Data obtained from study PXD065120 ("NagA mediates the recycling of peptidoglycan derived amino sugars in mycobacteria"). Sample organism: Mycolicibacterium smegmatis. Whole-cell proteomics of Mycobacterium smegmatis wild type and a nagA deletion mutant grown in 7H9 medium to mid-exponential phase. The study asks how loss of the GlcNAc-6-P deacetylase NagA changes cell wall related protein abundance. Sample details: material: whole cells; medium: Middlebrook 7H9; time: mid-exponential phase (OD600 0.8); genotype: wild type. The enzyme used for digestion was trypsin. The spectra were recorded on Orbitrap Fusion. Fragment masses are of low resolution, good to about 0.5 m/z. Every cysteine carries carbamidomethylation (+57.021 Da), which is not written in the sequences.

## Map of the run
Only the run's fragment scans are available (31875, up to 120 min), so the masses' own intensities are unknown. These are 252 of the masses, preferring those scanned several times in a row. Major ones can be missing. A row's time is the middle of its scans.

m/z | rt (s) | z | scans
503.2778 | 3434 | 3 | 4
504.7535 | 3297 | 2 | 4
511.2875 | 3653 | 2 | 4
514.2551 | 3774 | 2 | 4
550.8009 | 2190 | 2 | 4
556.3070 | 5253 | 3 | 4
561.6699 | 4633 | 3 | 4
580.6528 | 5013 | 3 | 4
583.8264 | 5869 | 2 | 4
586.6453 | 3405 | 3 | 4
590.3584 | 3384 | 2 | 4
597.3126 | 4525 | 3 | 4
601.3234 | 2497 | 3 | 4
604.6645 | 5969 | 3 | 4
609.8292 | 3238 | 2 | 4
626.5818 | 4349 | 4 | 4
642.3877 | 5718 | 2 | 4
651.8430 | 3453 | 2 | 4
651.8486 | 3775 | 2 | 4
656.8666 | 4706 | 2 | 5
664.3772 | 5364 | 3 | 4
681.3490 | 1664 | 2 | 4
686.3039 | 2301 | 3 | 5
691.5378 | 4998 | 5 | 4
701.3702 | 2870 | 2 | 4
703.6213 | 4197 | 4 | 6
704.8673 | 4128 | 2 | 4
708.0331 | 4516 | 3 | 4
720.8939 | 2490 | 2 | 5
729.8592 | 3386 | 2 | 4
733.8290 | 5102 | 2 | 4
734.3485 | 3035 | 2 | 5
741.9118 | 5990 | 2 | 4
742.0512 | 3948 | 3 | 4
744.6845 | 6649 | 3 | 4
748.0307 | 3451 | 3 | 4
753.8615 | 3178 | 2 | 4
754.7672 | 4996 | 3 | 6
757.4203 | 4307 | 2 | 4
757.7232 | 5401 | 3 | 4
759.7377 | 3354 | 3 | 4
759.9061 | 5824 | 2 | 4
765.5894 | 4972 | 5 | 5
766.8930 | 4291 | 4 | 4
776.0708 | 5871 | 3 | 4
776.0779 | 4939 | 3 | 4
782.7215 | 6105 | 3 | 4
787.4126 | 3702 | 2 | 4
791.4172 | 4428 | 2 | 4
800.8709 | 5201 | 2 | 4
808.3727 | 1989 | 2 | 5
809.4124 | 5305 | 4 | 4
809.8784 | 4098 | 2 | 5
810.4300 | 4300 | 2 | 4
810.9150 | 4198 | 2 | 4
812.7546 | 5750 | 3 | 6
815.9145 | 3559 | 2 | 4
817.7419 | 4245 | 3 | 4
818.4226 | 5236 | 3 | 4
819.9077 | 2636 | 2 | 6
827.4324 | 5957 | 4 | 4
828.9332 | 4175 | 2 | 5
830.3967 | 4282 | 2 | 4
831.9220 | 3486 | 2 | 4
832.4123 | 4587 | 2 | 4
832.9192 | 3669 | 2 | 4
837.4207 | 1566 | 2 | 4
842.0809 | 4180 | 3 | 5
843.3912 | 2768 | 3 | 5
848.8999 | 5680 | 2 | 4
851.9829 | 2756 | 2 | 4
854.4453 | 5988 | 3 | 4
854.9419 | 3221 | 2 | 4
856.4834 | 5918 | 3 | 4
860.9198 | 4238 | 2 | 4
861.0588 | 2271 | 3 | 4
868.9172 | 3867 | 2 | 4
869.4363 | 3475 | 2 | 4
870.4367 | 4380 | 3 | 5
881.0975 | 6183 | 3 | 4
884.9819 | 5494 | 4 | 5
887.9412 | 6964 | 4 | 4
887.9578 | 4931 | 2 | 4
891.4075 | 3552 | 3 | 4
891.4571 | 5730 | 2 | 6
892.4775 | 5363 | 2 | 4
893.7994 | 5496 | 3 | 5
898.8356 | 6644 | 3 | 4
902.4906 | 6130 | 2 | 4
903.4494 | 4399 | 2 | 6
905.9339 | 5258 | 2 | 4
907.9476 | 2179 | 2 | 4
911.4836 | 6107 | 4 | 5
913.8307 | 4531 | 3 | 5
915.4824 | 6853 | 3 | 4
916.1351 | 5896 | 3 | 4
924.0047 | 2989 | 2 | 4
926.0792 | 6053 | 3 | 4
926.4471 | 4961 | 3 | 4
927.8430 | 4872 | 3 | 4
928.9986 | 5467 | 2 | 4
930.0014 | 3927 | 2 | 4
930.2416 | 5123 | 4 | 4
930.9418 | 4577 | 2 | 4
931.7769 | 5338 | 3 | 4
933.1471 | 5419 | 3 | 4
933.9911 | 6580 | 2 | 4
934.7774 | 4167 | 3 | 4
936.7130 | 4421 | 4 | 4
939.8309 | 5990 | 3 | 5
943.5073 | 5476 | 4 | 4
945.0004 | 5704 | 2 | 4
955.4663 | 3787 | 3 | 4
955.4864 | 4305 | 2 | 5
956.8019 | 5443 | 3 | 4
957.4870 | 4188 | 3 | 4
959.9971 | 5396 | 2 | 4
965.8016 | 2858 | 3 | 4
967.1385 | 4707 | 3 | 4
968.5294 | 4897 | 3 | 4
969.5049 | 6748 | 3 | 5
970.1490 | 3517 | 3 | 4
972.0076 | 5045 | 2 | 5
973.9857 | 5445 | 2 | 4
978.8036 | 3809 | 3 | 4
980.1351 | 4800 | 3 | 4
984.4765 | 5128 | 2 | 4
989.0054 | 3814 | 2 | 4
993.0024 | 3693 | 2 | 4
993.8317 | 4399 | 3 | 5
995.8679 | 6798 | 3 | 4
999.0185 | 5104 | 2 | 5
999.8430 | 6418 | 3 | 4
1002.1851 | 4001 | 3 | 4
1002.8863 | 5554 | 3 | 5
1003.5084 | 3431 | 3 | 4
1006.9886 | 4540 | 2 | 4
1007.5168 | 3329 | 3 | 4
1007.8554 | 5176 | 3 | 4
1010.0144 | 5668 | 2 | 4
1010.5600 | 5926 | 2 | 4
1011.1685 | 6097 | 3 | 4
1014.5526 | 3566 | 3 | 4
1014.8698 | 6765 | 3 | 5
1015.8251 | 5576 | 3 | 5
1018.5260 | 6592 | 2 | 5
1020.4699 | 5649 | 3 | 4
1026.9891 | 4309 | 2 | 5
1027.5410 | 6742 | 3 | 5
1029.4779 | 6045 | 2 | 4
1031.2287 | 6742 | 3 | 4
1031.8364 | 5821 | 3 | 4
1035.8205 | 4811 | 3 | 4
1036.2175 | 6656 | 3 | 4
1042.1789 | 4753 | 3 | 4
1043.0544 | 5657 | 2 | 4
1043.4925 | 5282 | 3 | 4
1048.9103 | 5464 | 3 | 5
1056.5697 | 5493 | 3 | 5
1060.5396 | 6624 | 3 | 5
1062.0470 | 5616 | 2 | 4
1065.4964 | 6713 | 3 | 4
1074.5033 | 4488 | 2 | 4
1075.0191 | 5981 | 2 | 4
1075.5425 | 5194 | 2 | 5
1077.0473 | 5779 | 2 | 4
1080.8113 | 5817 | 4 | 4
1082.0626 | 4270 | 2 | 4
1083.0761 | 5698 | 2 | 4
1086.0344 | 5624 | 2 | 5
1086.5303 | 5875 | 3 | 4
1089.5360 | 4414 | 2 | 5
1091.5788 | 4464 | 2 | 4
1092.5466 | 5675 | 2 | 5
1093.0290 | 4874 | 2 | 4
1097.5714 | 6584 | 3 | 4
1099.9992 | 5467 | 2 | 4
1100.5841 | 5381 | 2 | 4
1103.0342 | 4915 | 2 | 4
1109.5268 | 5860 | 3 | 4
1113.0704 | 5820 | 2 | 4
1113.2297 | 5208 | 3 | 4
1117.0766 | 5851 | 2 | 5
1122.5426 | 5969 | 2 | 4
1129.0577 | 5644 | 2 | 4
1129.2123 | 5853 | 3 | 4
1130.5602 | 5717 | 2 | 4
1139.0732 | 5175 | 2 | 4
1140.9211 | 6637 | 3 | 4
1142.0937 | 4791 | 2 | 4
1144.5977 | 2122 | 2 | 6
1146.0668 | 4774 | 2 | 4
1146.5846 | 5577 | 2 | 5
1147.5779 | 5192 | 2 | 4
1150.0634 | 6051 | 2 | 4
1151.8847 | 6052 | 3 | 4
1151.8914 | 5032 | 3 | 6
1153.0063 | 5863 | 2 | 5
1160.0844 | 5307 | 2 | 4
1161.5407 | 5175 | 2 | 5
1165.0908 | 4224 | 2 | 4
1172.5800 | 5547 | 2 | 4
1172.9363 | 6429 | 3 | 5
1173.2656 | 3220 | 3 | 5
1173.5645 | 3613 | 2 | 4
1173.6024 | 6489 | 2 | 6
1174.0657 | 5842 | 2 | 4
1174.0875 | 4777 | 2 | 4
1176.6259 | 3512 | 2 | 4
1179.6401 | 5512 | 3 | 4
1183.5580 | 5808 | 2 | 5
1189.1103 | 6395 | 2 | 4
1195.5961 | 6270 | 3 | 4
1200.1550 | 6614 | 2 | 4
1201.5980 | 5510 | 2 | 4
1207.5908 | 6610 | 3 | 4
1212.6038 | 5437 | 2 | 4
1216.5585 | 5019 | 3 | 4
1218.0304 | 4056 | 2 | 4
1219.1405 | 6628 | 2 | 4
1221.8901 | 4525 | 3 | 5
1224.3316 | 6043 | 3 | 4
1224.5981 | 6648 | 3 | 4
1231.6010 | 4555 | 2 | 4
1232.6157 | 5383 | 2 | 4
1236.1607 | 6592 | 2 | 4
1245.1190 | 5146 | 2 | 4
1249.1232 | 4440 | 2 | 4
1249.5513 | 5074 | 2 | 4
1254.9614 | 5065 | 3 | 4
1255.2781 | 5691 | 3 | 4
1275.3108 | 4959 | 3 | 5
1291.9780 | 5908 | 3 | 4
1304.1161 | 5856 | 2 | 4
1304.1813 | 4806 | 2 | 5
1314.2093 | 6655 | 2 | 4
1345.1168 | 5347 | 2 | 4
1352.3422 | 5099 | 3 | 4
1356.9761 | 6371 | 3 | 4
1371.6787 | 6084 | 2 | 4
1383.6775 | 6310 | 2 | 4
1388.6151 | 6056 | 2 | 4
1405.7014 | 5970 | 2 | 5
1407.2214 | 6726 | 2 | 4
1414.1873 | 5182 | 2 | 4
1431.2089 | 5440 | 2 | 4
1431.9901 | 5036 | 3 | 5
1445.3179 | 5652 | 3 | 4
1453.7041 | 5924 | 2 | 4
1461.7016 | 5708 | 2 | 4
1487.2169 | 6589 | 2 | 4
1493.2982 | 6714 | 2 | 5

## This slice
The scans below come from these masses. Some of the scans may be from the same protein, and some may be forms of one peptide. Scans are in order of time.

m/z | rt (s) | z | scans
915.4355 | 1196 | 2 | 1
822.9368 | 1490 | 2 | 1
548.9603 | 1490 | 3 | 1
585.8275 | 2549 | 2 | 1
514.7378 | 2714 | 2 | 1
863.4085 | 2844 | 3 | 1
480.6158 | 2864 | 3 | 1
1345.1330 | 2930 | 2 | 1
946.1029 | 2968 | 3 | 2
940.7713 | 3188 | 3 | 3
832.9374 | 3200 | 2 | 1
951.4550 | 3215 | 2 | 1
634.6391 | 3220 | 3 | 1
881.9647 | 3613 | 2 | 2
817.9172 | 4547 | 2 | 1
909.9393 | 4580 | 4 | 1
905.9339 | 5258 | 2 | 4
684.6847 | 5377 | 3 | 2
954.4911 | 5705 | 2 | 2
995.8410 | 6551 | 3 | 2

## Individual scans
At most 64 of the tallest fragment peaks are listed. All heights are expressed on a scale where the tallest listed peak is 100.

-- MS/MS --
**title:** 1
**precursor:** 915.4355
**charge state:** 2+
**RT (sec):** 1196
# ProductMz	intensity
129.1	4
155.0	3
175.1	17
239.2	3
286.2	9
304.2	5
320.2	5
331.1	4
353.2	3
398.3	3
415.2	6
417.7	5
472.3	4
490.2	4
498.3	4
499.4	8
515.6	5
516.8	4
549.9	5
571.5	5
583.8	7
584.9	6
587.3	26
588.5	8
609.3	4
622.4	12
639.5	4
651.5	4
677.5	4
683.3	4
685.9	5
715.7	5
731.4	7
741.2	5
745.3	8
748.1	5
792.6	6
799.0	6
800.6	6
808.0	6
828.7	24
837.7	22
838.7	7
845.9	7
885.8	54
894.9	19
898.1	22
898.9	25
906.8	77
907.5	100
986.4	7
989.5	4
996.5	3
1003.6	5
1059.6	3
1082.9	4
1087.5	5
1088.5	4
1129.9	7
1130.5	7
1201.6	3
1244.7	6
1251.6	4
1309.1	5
Assignment: REEGDLRENGGYHAAR - very high, 99%
Explained peaks: 129.1: a1, 175.1: y1, 286.2: b2, 398.3: b3-17, 415.2: b3, 472.3: b4, 587.3: b5, 588.5: b5 M+1, 622.4: y11^2, 683.3: b6-17, 731.4: y7, 828.7: b15^2 or y15-18^2, 837.7: y15^2, 906.8: prec-18^2, 1130.5: y10

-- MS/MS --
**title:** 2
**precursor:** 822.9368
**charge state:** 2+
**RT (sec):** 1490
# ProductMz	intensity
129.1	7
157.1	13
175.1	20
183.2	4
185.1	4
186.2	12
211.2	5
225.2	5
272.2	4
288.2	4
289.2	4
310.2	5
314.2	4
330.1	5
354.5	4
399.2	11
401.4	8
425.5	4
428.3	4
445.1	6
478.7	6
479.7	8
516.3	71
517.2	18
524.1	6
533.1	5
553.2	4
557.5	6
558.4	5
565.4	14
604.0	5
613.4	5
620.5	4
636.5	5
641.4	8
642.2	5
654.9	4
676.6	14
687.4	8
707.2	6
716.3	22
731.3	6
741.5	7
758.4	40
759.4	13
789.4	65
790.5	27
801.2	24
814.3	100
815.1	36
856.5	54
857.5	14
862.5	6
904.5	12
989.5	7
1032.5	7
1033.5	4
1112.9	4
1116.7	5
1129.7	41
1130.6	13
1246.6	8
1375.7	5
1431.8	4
Assignment: RIETLKDGTDAVGNR - very high, 99%
Explained peaks: 129.1: a1, 157.1: y1-18, 175.1: y1, 272.2: y2-17, 289.2: y2, 399.2: b3, 428.3: y4-17, 516.3: y5, 517.2: y5 M+1, 565.4: b10^2, 613.4: b5, 741.5: b6, 789.4: y8, 790.5: y8 M+1, 814.3: prec-18^2, 856.5: b7, 857.5: b7 M+1, 904.5: y9, 1032.5: y10, 1033.5: y10 M+1, 1129.7: b10, 1130.6: b10 M+1, 1246.6: y12, 1375.7: y13

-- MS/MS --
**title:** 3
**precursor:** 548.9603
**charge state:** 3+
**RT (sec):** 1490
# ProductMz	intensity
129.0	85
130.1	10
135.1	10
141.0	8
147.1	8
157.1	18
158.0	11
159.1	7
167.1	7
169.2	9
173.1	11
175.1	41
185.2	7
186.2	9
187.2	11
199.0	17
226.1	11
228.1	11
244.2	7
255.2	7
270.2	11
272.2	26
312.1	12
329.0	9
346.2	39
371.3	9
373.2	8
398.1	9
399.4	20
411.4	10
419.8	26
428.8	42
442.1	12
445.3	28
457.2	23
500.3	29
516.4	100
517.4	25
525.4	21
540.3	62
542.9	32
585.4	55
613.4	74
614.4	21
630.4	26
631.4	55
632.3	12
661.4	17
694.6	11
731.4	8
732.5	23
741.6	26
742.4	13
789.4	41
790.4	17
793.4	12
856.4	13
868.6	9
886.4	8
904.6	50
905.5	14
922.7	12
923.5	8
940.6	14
The same neutral mass as scan 2, in a different charge state and at about the same time. Shared peaks include scan 2's b3, b5, b6, b7, y1, y5, y8 and y9.
Assignment: RIETLKDGTDAVGNR - very high, 99%
Explained peaks: 129.0: a1, 157.1: y1-18, 175.1: y1, 270.2: b2, 272.2: y2-17, 346.2: y3, 371.3: a3 or b6^2, 399.4: b3, 419.8: b7-18^2, 428.8: b7^2, 445.3: y4, 457.2: b8^2, 500.3: b4, 516.4: y5, 517.4: y5 M+1, 542.9: prec-18^3, 613.4: b5, 614.4: b5 M+1, 631.4: y6, 632.3: y6 M+1, 732.5: y7, 741.6: b6, 742.4: b6 M+1, 789.4: y8, 790.4: y8 M+1, 856.4: b7, 886.4: y9-18, 904.6: y9, 905.5: y9 M+1

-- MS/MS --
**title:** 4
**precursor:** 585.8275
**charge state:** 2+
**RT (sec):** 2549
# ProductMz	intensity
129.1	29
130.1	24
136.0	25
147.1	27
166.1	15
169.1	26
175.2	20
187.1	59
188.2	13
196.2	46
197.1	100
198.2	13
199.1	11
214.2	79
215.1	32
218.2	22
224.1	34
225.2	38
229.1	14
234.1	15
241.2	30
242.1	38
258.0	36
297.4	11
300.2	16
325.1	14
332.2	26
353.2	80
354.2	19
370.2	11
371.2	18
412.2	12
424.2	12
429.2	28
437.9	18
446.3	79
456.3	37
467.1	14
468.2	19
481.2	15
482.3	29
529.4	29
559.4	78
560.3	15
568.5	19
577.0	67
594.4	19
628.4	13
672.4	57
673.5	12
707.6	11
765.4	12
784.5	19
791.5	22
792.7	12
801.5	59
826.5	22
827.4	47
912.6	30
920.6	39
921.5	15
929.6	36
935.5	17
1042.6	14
Assignment: QLQELLNNAK - very high, 99%
Explained peaks: 129.1: y1-18, 147.1: y1, 214.2: a2, 218.2: y2, 224.1: b2-18, 225.2: b2-17, 242.1: b2, 332.2: y3, 353.2: b3-17, 354.2: b3-17 M+1, 370.2: b3, 446.3: y4, 481.2: b4-18, 482.3: b4-17, 559.4: y5, 560.3: y5 M+1, 577.0: prec-18^2, 594.4: b5-18, 672.4: y6, 673.5: y6 M+1, 784.5: y7-17, 801.5: y7, 929.6: y8, 935.5: b8-18, 1042.6: y9

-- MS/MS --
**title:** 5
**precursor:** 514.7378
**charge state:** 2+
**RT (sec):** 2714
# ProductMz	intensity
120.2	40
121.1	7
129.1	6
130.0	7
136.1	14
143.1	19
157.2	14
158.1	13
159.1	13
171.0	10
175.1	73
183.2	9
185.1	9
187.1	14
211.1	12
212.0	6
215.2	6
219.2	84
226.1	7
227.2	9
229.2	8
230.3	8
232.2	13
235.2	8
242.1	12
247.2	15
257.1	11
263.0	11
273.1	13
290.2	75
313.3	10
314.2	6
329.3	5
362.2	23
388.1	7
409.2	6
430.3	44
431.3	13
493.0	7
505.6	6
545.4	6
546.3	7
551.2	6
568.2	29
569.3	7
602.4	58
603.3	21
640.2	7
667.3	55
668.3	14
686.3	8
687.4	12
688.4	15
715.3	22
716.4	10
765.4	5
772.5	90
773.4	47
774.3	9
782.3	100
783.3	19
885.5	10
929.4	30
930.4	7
Assignment: VFDVYDDR - very high, 99%
Explained peaks: 120.2: immonium F, 136.1: immonium Y, 157.2: y1-18, 175.1: y1, 219.2: a2, 229.2: b2-18, 247.2: b2, 273.1: y2-17, 290.2: y2, 362.2: b3, 388.1: y3-17, 551.2: y4-17, 568.2: y4, 569.3: y4 M+1, 667.3: y5, 668.3: y5 M+1, 765.4: y6-17, 782.3: y6, 783.3: y6 M+1, 929.4: y7, 930.4: y7 M+1

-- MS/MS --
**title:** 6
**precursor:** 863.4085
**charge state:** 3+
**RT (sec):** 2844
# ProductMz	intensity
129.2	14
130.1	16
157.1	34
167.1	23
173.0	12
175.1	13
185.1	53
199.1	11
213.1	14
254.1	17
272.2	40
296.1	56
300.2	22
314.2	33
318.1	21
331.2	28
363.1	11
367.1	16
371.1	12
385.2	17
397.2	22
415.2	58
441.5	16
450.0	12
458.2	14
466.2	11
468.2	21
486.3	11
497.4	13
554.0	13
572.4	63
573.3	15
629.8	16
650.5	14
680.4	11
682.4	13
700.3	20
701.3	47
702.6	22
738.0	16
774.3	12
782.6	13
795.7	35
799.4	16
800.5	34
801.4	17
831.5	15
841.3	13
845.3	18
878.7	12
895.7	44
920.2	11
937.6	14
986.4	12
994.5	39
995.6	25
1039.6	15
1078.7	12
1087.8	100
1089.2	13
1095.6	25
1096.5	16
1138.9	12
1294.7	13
Assignment: PSETPSSITVDDTYTGHVEPGTAAR - very high, 99%
Explained peaks: 157.1: a2, 167.1: b2-18, 175.1: y1, 185.1: b2, 296.1: b3-18, 300.2: y3-17 or b6^2, 314.2: b3, 397.2: b4-18, 415.2: b4, 458.2: y5-17, 572.4: y6, 573.3: y6 M+1, 629.8: y12^2, 680.4: y13^2, 701.3: y7, 738.0: y14^2, 795.7: y15^2, 799.4: b8, 800.5: y8, 801.4: y8 M+1, 845.3: y16^2, 895.7: y17^2, 937.6: y9, 994.5: y10, 1087.8: y21^2, 1095.6: y11

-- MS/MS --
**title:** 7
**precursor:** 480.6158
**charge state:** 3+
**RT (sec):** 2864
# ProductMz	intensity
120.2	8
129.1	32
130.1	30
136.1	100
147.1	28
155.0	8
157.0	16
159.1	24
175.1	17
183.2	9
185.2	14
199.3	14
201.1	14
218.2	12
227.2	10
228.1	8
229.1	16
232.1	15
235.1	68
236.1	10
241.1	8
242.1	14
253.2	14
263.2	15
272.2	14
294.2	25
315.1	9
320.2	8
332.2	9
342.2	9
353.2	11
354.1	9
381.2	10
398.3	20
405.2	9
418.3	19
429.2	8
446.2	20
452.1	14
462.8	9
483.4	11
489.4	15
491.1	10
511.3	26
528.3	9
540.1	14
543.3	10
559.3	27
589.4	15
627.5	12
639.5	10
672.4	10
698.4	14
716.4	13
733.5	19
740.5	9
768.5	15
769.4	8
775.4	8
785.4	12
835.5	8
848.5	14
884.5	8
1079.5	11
Compared with scan 4, the neutral mass is about 269.19 Da heavier. Recurring here: scan 4's y1, y2, y3, y4, y5 and y6. Moved by the same mass: scan 4's b2 to 511.3 (b4 here).
Assignment: IRQLQELLNNAK - very high, 99%
Explained peaks: 129.1: y1-18, 147.1: y1, 201.1: y2-17, 218.2: y2, 242.1: a2, 253.2: b2-17, 315.1: y3-17, 320.2: b5^2, 332.2: y3, 398.3: b3, 429.2: y4-17, 446.2: y4, 511.3: b4, 559.3: y5, 672.4: y6, 768.5: b6, 769.4: b6 M+1

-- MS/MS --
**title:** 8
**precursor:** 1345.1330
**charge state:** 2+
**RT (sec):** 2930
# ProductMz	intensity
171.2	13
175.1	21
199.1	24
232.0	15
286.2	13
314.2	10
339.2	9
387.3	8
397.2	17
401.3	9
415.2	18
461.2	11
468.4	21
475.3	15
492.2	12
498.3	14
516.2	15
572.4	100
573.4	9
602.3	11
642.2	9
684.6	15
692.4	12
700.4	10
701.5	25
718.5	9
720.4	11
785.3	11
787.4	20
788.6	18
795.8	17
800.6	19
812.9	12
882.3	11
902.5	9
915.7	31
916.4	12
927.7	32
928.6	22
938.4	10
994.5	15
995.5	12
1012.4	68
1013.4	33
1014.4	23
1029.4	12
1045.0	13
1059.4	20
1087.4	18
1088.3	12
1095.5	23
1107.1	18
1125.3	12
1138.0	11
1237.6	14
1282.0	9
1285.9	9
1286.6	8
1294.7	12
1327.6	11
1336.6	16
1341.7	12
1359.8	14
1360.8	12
Against scan 6, the neutral mass is about 101.05 Da heavier. Shared peaks include that scan's y1, y6, y7, y8, y10 and y11. Moved by the same mass, divided by the ion's charge: that scan's b2 to 286.2 (b3 here), b3 to 415.2 (b4 here), b4 to 516.2 (b5 here), y21^2 to 1138.0 (y22^2 here).
Assignment: TPSETPSSITVDDTYTGHVEPGTAAR - very high, 99%
Explained peaks: 171.2: a2, 175.1: y1, 199.1: b2, 286.2: b3, 387.3: a4, 397.2: b4-18, 401.3: y4-17, 415.2: b4, 475.3: y5, 498.3: b5-18, 516.2: b5, 572.4: y6, 573.4: y6 M+1, 700.4: b7, 701.5: y7, 787.4: b8, 800.6: y8, 882.3: b9-18, 994.5: y10, 995.5: y10 M+1, 1095.5: y11, 1138.0: y22^2, 1294.7: y25^2, 1341.7: y13-18, 1359.8: y13, 1360.8: y13 M+1

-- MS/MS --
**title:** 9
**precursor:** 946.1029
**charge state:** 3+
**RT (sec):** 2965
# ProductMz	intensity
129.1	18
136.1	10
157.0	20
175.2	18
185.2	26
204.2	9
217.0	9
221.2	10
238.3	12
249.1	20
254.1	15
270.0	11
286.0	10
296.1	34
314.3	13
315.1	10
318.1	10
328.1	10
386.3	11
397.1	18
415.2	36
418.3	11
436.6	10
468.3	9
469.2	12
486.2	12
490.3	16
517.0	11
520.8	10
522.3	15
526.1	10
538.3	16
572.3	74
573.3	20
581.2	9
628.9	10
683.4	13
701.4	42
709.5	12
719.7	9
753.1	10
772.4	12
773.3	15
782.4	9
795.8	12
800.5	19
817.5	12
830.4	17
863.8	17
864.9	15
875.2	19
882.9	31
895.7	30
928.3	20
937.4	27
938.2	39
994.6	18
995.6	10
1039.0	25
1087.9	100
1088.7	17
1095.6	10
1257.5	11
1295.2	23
Compared with scan 8, the neutral mass is about 147.04 Da heavier. Shared peaks include that scan's y1, y6, y7, y8, y10 and y11.
Assignment: M[Oxidation]TPSETPSSITVDDTYTGHVEPGTAAR - very high, 99%
Explained peaks: 136.1: immonium Y, 175.2: y1, 238.3: y5^2, 249.1: b2, 318.1: a3, 328.1: b3-18, 418.3: y4, 572.3: y6, 573.3: y6 M+1, 683.4: y7-18, 701.4: y7, 782.4: y8-18, 800.5: y8, 895.7: y17^2, 937.4: y9, 994.6: y10, 1039.0: y20^2, 1087.9: y21^2, 1095.6: y11

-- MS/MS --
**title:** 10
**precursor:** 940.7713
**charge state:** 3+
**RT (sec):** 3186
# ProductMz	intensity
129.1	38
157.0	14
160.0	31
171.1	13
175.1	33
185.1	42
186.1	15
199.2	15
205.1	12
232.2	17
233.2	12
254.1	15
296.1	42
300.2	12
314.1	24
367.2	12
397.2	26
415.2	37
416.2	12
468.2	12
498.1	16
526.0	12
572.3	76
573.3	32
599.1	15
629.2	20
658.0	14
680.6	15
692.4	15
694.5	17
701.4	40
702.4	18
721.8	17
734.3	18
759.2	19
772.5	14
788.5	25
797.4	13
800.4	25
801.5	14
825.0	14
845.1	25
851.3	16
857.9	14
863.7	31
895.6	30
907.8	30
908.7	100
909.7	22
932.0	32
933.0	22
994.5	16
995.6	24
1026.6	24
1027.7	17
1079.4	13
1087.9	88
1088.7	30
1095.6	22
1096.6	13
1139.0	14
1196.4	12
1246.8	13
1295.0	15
Compared with scan 9, the neutral mass is about 15.99 Da lighter. Recurring here: scan 9's y1, y6, y7, y8, y10, y11, y17^2 and y21^2.
Assignment: MTPSETPSSITVDDTYTGHVEPGTAAR - high, 90%
Explained peaks: 175.1: y1, 205.1: a2, 300.2: y3-17, 572.3: y6, 573.3: y6 M+1, 629.2: b6-18, 680.6: y13^2, 701.4: y7, 702.4: y7 M+1, 759.2: y22^3, 800.4: y8, 801.5: y8 M+1, 845.1: y16^2, 863.7: b16^2 or y25^3, 895.6: y17^2, 994.5: y10, 995.6: y19^2, 1087.9: y21^2, 1095.6: y11, 1096.6: y11 M+1, 1295.0: y25^2

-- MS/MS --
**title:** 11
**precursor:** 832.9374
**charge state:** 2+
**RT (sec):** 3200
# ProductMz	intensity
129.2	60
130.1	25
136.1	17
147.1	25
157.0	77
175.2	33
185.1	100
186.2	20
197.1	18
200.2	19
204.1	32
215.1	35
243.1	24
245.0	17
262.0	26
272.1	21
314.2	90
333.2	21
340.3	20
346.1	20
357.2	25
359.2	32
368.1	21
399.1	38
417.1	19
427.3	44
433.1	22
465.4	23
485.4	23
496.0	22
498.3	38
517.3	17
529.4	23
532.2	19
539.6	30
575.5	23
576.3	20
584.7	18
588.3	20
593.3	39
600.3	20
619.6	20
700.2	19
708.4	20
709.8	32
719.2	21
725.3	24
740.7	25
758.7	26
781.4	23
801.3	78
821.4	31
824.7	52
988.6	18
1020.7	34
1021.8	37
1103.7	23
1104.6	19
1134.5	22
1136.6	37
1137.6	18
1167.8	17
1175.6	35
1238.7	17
Assignment: ALELAM[Oxidation]AQIDKNFGK - very high, 99%
Explained peaks: 147.1: y1, 157.0: a2, 185.1: b2, 204.1: y2, 314.2: b3, 333.2: y3-18, 427.3: b4, 465.4: y4, 498.3: b5, 575.5: y10-18^2 or y5-18, 593.3: y5, 708.4: y6, 821.4: y7, 824.7: prec-17^2, 1020.7: y9, 1238.7: y11

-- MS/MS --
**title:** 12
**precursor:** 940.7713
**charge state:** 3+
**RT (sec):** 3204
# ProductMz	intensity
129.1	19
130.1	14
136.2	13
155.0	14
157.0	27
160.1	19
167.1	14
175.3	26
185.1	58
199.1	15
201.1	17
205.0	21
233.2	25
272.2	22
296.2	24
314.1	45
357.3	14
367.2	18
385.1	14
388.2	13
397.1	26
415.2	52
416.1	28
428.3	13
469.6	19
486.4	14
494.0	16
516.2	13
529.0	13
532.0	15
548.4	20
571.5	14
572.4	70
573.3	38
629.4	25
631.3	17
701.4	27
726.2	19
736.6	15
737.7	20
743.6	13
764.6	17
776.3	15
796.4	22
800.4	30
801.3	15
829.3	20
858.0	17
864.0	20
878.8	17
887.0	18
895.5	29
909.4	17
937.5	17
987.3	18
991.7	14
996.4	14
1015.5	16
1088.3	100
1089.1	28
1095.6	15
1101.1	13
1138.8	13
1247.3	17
Same precursor as scan 10 and at about the same time. Shared peaks include that scan's y1, y6, y7, y8, y11 and y17^2.
Assignment: MTPSETPSSITVDDTYTGHVEPGTAAR - high, 90%
Explained peaks: 136.2: immonium Y, 175.3: y1, 233.2: b2, 548.4: y11^2, 572.4: y6, 701.4: y7, 800.4: y8, 801.3: y8 M+1, 895.5: y17^2, 937.5: y9, 1095.6: y11

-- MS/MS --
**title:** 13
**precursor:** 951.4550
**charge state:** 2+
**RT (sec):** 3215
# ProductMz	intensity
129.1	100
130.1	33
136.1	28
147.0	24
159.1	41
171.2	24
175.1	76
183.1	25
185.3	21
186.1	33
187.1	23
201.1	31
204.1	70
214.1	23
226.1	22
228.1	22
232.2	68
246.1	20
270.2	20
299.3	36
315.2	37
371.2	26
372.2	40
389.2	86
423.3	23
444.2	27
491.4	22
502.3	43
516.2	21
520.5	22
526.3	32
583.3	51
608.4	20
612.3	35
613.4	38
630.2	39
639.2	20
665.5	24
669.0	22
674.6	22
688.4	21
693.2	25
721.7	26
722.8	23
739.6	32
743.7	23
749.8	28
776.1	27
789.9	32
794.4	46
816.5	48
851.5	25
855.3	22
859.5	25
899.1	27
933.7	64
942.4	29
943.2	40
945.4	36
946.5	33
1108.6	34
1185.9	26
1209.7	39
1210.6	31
Assignment: KSGSWFTYEGEQLGQGK - very high, 99%
Explained peaks: 129.1: y1-18, 136.1: immonium Y, 147.0: y1, 159.1: immonium W, 186.1: y2-18, 204.1: y2, 371.2: y4-18, 389.2: y4, 502.3: y5, 612.3: y6-18, 630.2: y6, 665.5: a6, 693.2: b6, 794.4: b7, 816.5: y8, 942.4: prec-18^2, 945.4: y9, 1108.6: y10, 1209.7: y11, 1210.6: y11 M+1

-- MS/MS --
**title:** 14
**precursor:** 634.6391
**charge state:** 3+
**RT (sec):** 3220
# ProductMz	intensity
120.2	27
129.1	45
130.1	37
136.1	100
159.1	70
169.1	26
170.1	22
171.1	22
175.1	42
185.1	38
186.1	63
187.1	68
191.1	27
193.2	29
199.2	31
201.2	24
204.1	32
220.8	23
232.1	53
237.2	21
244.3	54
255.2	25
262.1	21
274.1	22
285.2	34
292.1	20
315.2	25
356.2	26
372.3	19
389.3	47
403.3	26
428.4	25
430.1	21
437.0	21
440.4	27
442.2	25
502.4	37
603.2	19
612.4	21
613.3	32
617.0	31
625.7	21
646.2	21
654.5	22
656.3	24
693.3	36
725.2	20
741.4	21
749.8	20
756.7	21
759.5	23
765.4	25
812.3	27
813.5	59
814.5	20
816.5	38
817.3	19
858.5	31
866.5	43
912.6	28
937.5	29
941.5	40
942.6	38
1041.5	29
The same neutral mass as scan 13, in a different charge state and at about the same time. The peaks in common include that scan's b6, y2, y4, y5 and y8.
Assignment: KSGSWFTYEGEQLGQGK - high, 90%
Explained peaks: 120.2: immonium F, 129.1: y1-18, 136.1: immonium Y, 159.1: immonium W, 199.2: b2-17, 204.1: y2, 255.2: b3-18, 315.2: y3-17, 372.3: y4-17, 389.3: y4, 502.4: y5, 612.4: y6-18, 693.3: b6, 741.4: y7-18, 759.5: y7, 816.5: y8, 817.3: y8 M+1

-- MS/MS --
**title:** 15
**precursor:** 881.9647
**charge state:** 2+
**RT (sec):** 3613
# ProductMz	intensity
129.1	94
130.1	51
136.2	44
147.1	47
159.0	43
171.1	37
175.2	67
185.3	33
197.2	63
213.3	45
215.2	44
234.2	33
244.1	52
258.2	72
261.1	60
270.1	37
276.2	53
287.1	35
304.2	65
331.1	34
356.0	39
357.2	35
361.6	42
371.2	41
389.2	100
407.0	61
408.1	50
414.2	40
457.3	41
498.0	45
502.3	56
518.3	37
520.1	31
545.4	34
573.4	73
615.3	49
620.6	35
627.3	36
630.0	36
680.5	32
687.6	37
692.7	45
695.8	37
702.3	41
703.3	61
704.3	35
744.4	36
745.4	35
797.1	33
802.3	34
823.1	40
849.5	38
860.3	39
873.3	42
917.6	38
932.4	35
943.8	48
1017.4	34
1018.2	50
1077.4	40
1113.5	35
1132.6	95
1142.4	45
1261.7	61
Assignment: KFLLENTDVANEIEK - very high, 99%
Explained peaks: 129.1: y1-18, 147.1: y1, 276.2: y2 or b2, 389.2: y3 or b3, 502.3: b4, 518.3: y4, 703.3: y6, 704.3: y6 M+1, 744.4: y13^2 or b13^2, 802.3: y7, 873.3: prec-18^2, 917.6: y8, 1018.2: y9, 1132.6: y10, 1261.7: y11

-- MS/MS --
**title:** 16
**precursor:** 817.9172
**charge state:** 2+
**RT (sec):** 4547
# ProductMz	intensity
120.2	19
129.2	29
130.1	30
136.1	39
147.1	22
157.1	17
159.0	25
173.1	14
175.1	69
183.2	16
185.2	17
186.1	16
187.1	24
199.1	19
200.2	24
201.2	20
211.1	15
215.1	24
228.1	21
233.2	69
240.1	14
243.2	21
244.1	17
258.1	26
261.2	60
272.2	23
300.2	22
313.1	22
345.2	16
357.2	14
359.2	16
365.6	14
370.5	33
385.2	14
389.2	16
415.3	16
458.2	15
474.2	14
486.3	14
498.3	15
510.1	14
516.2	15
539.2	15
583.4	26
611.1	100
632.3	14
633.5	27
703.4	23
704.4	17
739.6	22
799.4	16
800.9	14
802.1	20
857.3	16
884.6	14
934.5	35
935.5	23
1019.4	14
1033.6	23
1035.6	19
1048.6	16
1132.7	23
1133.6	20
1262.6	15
Against scan 15, this peptide measures about 128.10 Da lighter. Recurring here: that scan's y1, y6 and y10.
Assignment: FLLENTDVANEIEK - very high, 99%
Explained peaks: 129.2: y1-18, 130.1: y1-17, 147.1: y1, 233.2: a2, 243.2: b2-18, 258.1: y2-18, 261.2: b2, 389.2: y3, 510.1: y9^2, 632.3: y5, 703.4: y6, 1132.7: y10, 1133.6: y10 M+1

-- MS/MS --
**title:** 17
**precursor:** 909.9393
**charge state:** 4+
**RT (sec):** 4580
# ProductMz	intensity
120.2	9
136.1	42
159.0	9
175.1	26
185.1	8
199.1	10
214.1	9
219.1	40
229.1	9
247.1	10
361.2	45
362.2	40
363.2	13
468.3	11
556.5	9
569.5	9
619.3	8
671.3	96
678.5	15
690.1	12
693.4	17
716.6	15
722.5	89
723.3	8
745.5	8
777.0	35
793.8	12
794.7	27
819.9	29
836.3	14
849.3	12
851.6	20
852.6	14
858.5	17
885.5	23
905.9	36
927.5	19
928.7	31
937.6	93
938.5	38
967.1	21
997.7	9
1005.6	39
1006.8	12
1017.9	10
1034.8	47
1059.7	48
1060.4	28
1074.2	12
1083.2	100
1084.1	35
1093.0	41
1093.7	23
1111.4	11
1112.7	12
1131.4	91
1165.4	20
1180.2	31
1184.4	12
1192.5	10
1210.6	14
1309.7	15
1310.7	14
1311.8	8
Assignment: VFDVYDDRTVVYPGHGDDTTLGAERPSLAEWR - very high, 99%
Explained peaks: 120.2: immonium F, 136.1: immonium Y, 159.0: immonium W, 175.1: y1, 219.1: a2, 229.1: b2-18, 247.1: b2, 361.2: y2, 556.5: b9^2, 671.3: y18^3, 690.1: y19^3, 722.5: y20^3, 777.0: y21^3, 836.3: b7-18, 851.6: y15^2, 858.5: y7, 937.6: y17^2, 967.1: y26^3, 1005.6: y27^3 or y18^2, 1034.8: y19^2, 1059.7: y28^3, 1074.2: y20-18^2, 1083.2: y20^2, 1093.0: b30^3 or y29^3, 1111.4: b9, 1180.2: y31^3, 1192.5: b10-18, 1210.6: b10, 1309.7: b11, 1310.7: b11 M+1

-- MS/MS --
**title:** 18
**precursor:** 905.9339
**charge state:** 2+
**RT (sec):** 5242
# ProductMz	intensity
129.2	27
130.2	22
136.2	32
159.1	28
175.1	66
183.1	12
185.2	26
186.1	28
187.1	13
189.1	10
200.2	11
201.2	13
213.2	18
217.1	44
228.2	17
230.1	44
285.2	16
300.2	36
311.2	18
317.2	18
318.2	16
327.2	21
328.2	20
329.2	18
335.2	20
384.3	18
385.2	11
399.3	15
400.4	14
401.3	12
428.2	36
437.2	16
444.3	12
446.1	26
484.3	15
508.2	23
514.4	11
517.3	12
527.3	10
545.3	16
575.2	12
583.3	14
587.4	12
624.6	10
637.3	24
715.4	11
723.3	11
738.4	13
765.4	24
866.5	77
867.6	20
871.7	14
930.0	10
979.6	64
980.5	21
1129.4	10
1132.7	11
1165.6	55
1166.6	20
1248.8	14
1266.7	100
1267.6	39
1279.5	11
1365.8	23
Assignment: TDTQVTWLTQEAFDR - very high, 99%
Explained peaks: 159.1: immonium W, 175.1: y1, 189.1: a2, 217.1: b2, 300.2: b3-18, 318.2: b3, 428.2: b4-18, 437.2: y3, 446.1: b4, 508.2: y4, 517.3: a5, 527.3: b5-18, 545.3: b5, 583.3: y9^2, 637.3: y5, 765.4: y6, 866.5: y7, 867.6: y7 M+1, 979.6: y8, 980.5: y8 M+1, 1165.6: y9, 1166.6: y9 M+1, 1266.7: y10, 1267.6: y10 M+1, 1365.8: y11

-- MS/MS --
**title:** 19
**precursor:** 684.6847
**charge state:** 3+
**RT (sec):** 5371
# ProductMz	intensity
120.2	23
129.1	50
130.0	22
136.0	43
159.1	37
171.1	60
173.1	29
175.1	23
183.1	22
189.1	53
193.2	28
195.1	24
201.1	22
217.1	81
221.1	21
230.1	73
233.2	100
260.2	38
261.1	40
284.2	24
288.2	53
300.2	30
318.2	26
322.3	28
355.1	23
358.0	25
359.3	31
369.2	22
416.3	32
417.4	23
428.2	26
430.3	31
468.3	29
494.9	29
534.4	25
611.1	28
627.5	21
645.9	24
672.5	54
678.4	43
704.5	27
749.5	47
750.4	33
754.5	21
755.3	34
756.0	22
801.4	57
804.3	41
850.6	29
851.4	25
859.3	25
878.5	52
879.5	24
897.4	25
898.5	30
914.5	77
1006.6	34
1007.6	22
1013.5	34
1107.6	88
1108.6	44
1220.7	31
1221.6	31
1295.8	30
Against scan 18, this peptide measures about 241.18 Da heavier. The peaks in common include scan 18's b2 and b3. Moved by the same mass: scan 18's y1 to 416.3 (y3 here), y3 to 678.4 (y5 here), y4 to 749.5 (y6 here), y5 to 878.5 (y7 here), y6 to 1006.6 (y8 here).
Assignment: TDTQVTWLTQEAFDRLK - very high, 99%
Explained peaks: 120.2: immonium F, 129.1: y1-18, 159.1: immonium W, 189.1: a2, 217.1: b2, 260.2: y2, 300.2: b3-18, 318.2: b3, 416.3: y3, 428.2: b4-18, 494.9: y8-18^2, 611.1: y10^2, 678.4: y5, 749.5: y6, 754.5: y12^2, 804.3: y13^2, 878.5: y7, 879.5: y7 M+1, 1006.6: y8, 1007.6: y8 M+1, 1107.6: y9, 1108.6: y9 M+1, 1220.7: y10

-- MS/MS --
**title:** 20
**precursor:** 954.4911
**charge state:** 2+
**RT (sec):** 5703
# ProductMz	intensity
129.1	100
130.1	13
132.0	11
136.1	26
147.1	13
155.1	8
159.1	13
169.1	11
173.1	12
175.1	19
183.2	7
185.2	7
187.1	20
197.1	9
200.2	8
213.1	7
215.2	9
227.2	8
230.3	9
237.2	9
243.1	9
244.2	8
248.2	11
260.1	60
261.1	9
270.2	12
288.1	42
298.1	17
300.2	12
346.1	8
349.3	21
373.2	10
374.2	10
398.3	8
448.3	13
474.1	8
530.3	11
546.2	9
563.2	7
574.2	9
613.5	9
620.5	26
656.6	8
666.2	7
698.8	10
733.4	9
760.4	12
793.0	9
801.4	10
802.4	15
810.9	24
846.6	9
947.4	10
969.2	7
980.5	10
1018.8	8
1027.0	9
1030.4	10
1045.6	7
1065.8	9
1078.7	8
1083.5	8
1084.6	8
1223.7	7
Assignment: TWKPGDFETLLGDVTTK - very high, 99%
Explained peaks: 129.1: y1-18, 147.1: y1, 159.1: immonium W, 248.2: y2, 260.1: a2, 270.2: b2-18, 288.1: b2, 349.3: y3, 398.3: b3-18, 448.3: y4, 563.2: y5, 733.4: y7, 810.9: y15^2, 846.6: y8, 947.4: y9, 1045.6: b9-17, 1223.7: y11

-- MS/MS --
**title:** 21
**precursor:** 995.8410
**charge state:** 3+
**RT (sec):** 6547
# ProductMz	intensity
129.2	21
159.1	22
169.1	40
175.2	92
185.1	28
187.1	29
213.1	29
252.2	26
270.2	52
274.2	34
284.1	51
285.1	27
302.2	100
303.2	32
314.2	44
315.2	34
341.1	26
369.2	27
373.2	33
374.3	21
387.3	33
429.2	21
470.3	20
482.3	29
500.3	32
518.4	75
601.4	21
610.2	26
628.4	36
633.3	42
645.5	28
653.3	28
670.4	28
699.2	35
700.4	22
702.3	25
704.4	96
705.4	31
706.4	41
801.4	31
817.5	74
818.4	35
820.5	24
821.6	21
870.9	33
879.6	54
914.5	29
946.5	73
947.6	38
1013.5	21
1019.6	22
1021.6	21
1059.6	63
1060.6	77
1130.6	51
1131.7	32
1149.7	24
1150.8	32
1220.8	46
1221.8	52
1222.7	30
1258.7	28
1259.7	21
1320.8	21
Assignment: LGVDTDSLLVSQPDTGEQALEIADMLVR - very high, 99%
Explained peaks: 175.2: y1, 252.2: b3-18, 270.2: b3, 274.2: y2, 369.2: y3-18, 387.3: y3, 500.3: y4-18, 518.4: y4, 601.4: b6, 633.3: y5, 704.4: y6, 705.4: y6 M+1, 801.4: b8, 817.5: y7, 818.4: y7 M+1, 879.6: y16^2, 914.5: b9, 946.5: y8, 947.6: y8 M+1, 1013.5: b10, 1059.6: y9, 1130.6: y10, 1131.7: y10 M+1, 1149.7: y21^2, 1258.7: y11, 1259.7: y11 M+1

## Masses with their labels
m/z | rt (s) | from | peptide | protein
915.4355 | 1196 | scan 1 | REEGDLRENGGYHAAR | greA
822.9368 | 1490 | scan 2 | RIETLKDGTDAVGNR | recA
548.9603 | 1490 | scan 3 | RIETLKDGTDAVGNR | recA
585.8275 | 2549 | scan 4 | QLQELLNNAK | greA
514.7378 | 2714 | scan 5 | VFDVYDDR | Beta-lactamase-like protein (I7FFF0)
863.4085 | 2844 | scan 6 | PSETPSSITVDDTYTGHVEPGTAAR | Beta-lactamase-like protein (I7FFF0)
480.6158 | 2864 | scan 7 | IRQLQELLNNAK | greA
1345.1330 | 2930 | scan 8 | TPSETPSSITVDDTYTGHVEPGTAAR | Beta-lactamase-like protein (I7FFF0)
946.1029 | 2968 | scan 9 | M[Oxidation]TPSETPSSITVDDTYTGHVEPGTAAR | Beta-lactamase-like protein (I7FFF0)
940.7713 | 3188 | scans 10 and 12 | MTPSETPSSITVDDTYTGHVEPGTAAR | Beta-lactamase-like protein (I7FFF0)
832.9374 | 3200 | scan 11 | ALELAM[Oxidation]AQIDKNFGK | recA
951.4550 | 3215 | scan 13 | KSGSWFTYEGEQLGQGK | recA
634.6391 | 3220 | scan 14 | KSGSWFTYEGEQLGQGK | recA
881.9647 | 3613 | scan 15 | KFLLENTDVANEIEK | recA
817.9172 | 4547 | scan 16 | FLLENTDVANEIEK | recA
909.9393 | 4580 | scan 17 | VFDVYDDRTVVYPGHGDDTTLGAERPSLAEWR | Beta-lactamase-like protein (I7FFF0)
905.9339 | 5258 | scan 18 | TDTQVTWLTQEAFDR | greA
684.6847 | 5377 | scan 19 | TDTQVTWLTQEAFDRLK | greA
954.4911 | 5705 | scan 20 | TWKPGDFETLLGDVTTK | Beta-lactamase-like protein (I7FFF0)
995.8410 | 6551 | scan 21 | LGVDTDSLLVSQPDTGEQALEIADMLVR | recA

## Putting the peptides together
- Scans 1, 4, 7, 18 and 19: 5 peptides of Transcription elongation factor GreA (greA, A0R2X1). These scans cover residues 2-18, 39-54 and 64-75 of its 164 residues.
- Scans 2, 3, 11, 13, 14, 15, 16 and 21: 6 peptides of Protein RecA (recA, Q59560). These scans cover residues 11-25, 109-136, 229-243, 288-304 and 309-323 of its 349 residues.
- Scans 5, 6, 8, 9, 10, 12, 17 and 20: 6 peptides of Beta-lactamase-like protein (MSMEI_3721, I7FFF0). These scans cover residues 54-80 and 235-283 of its 287 residues.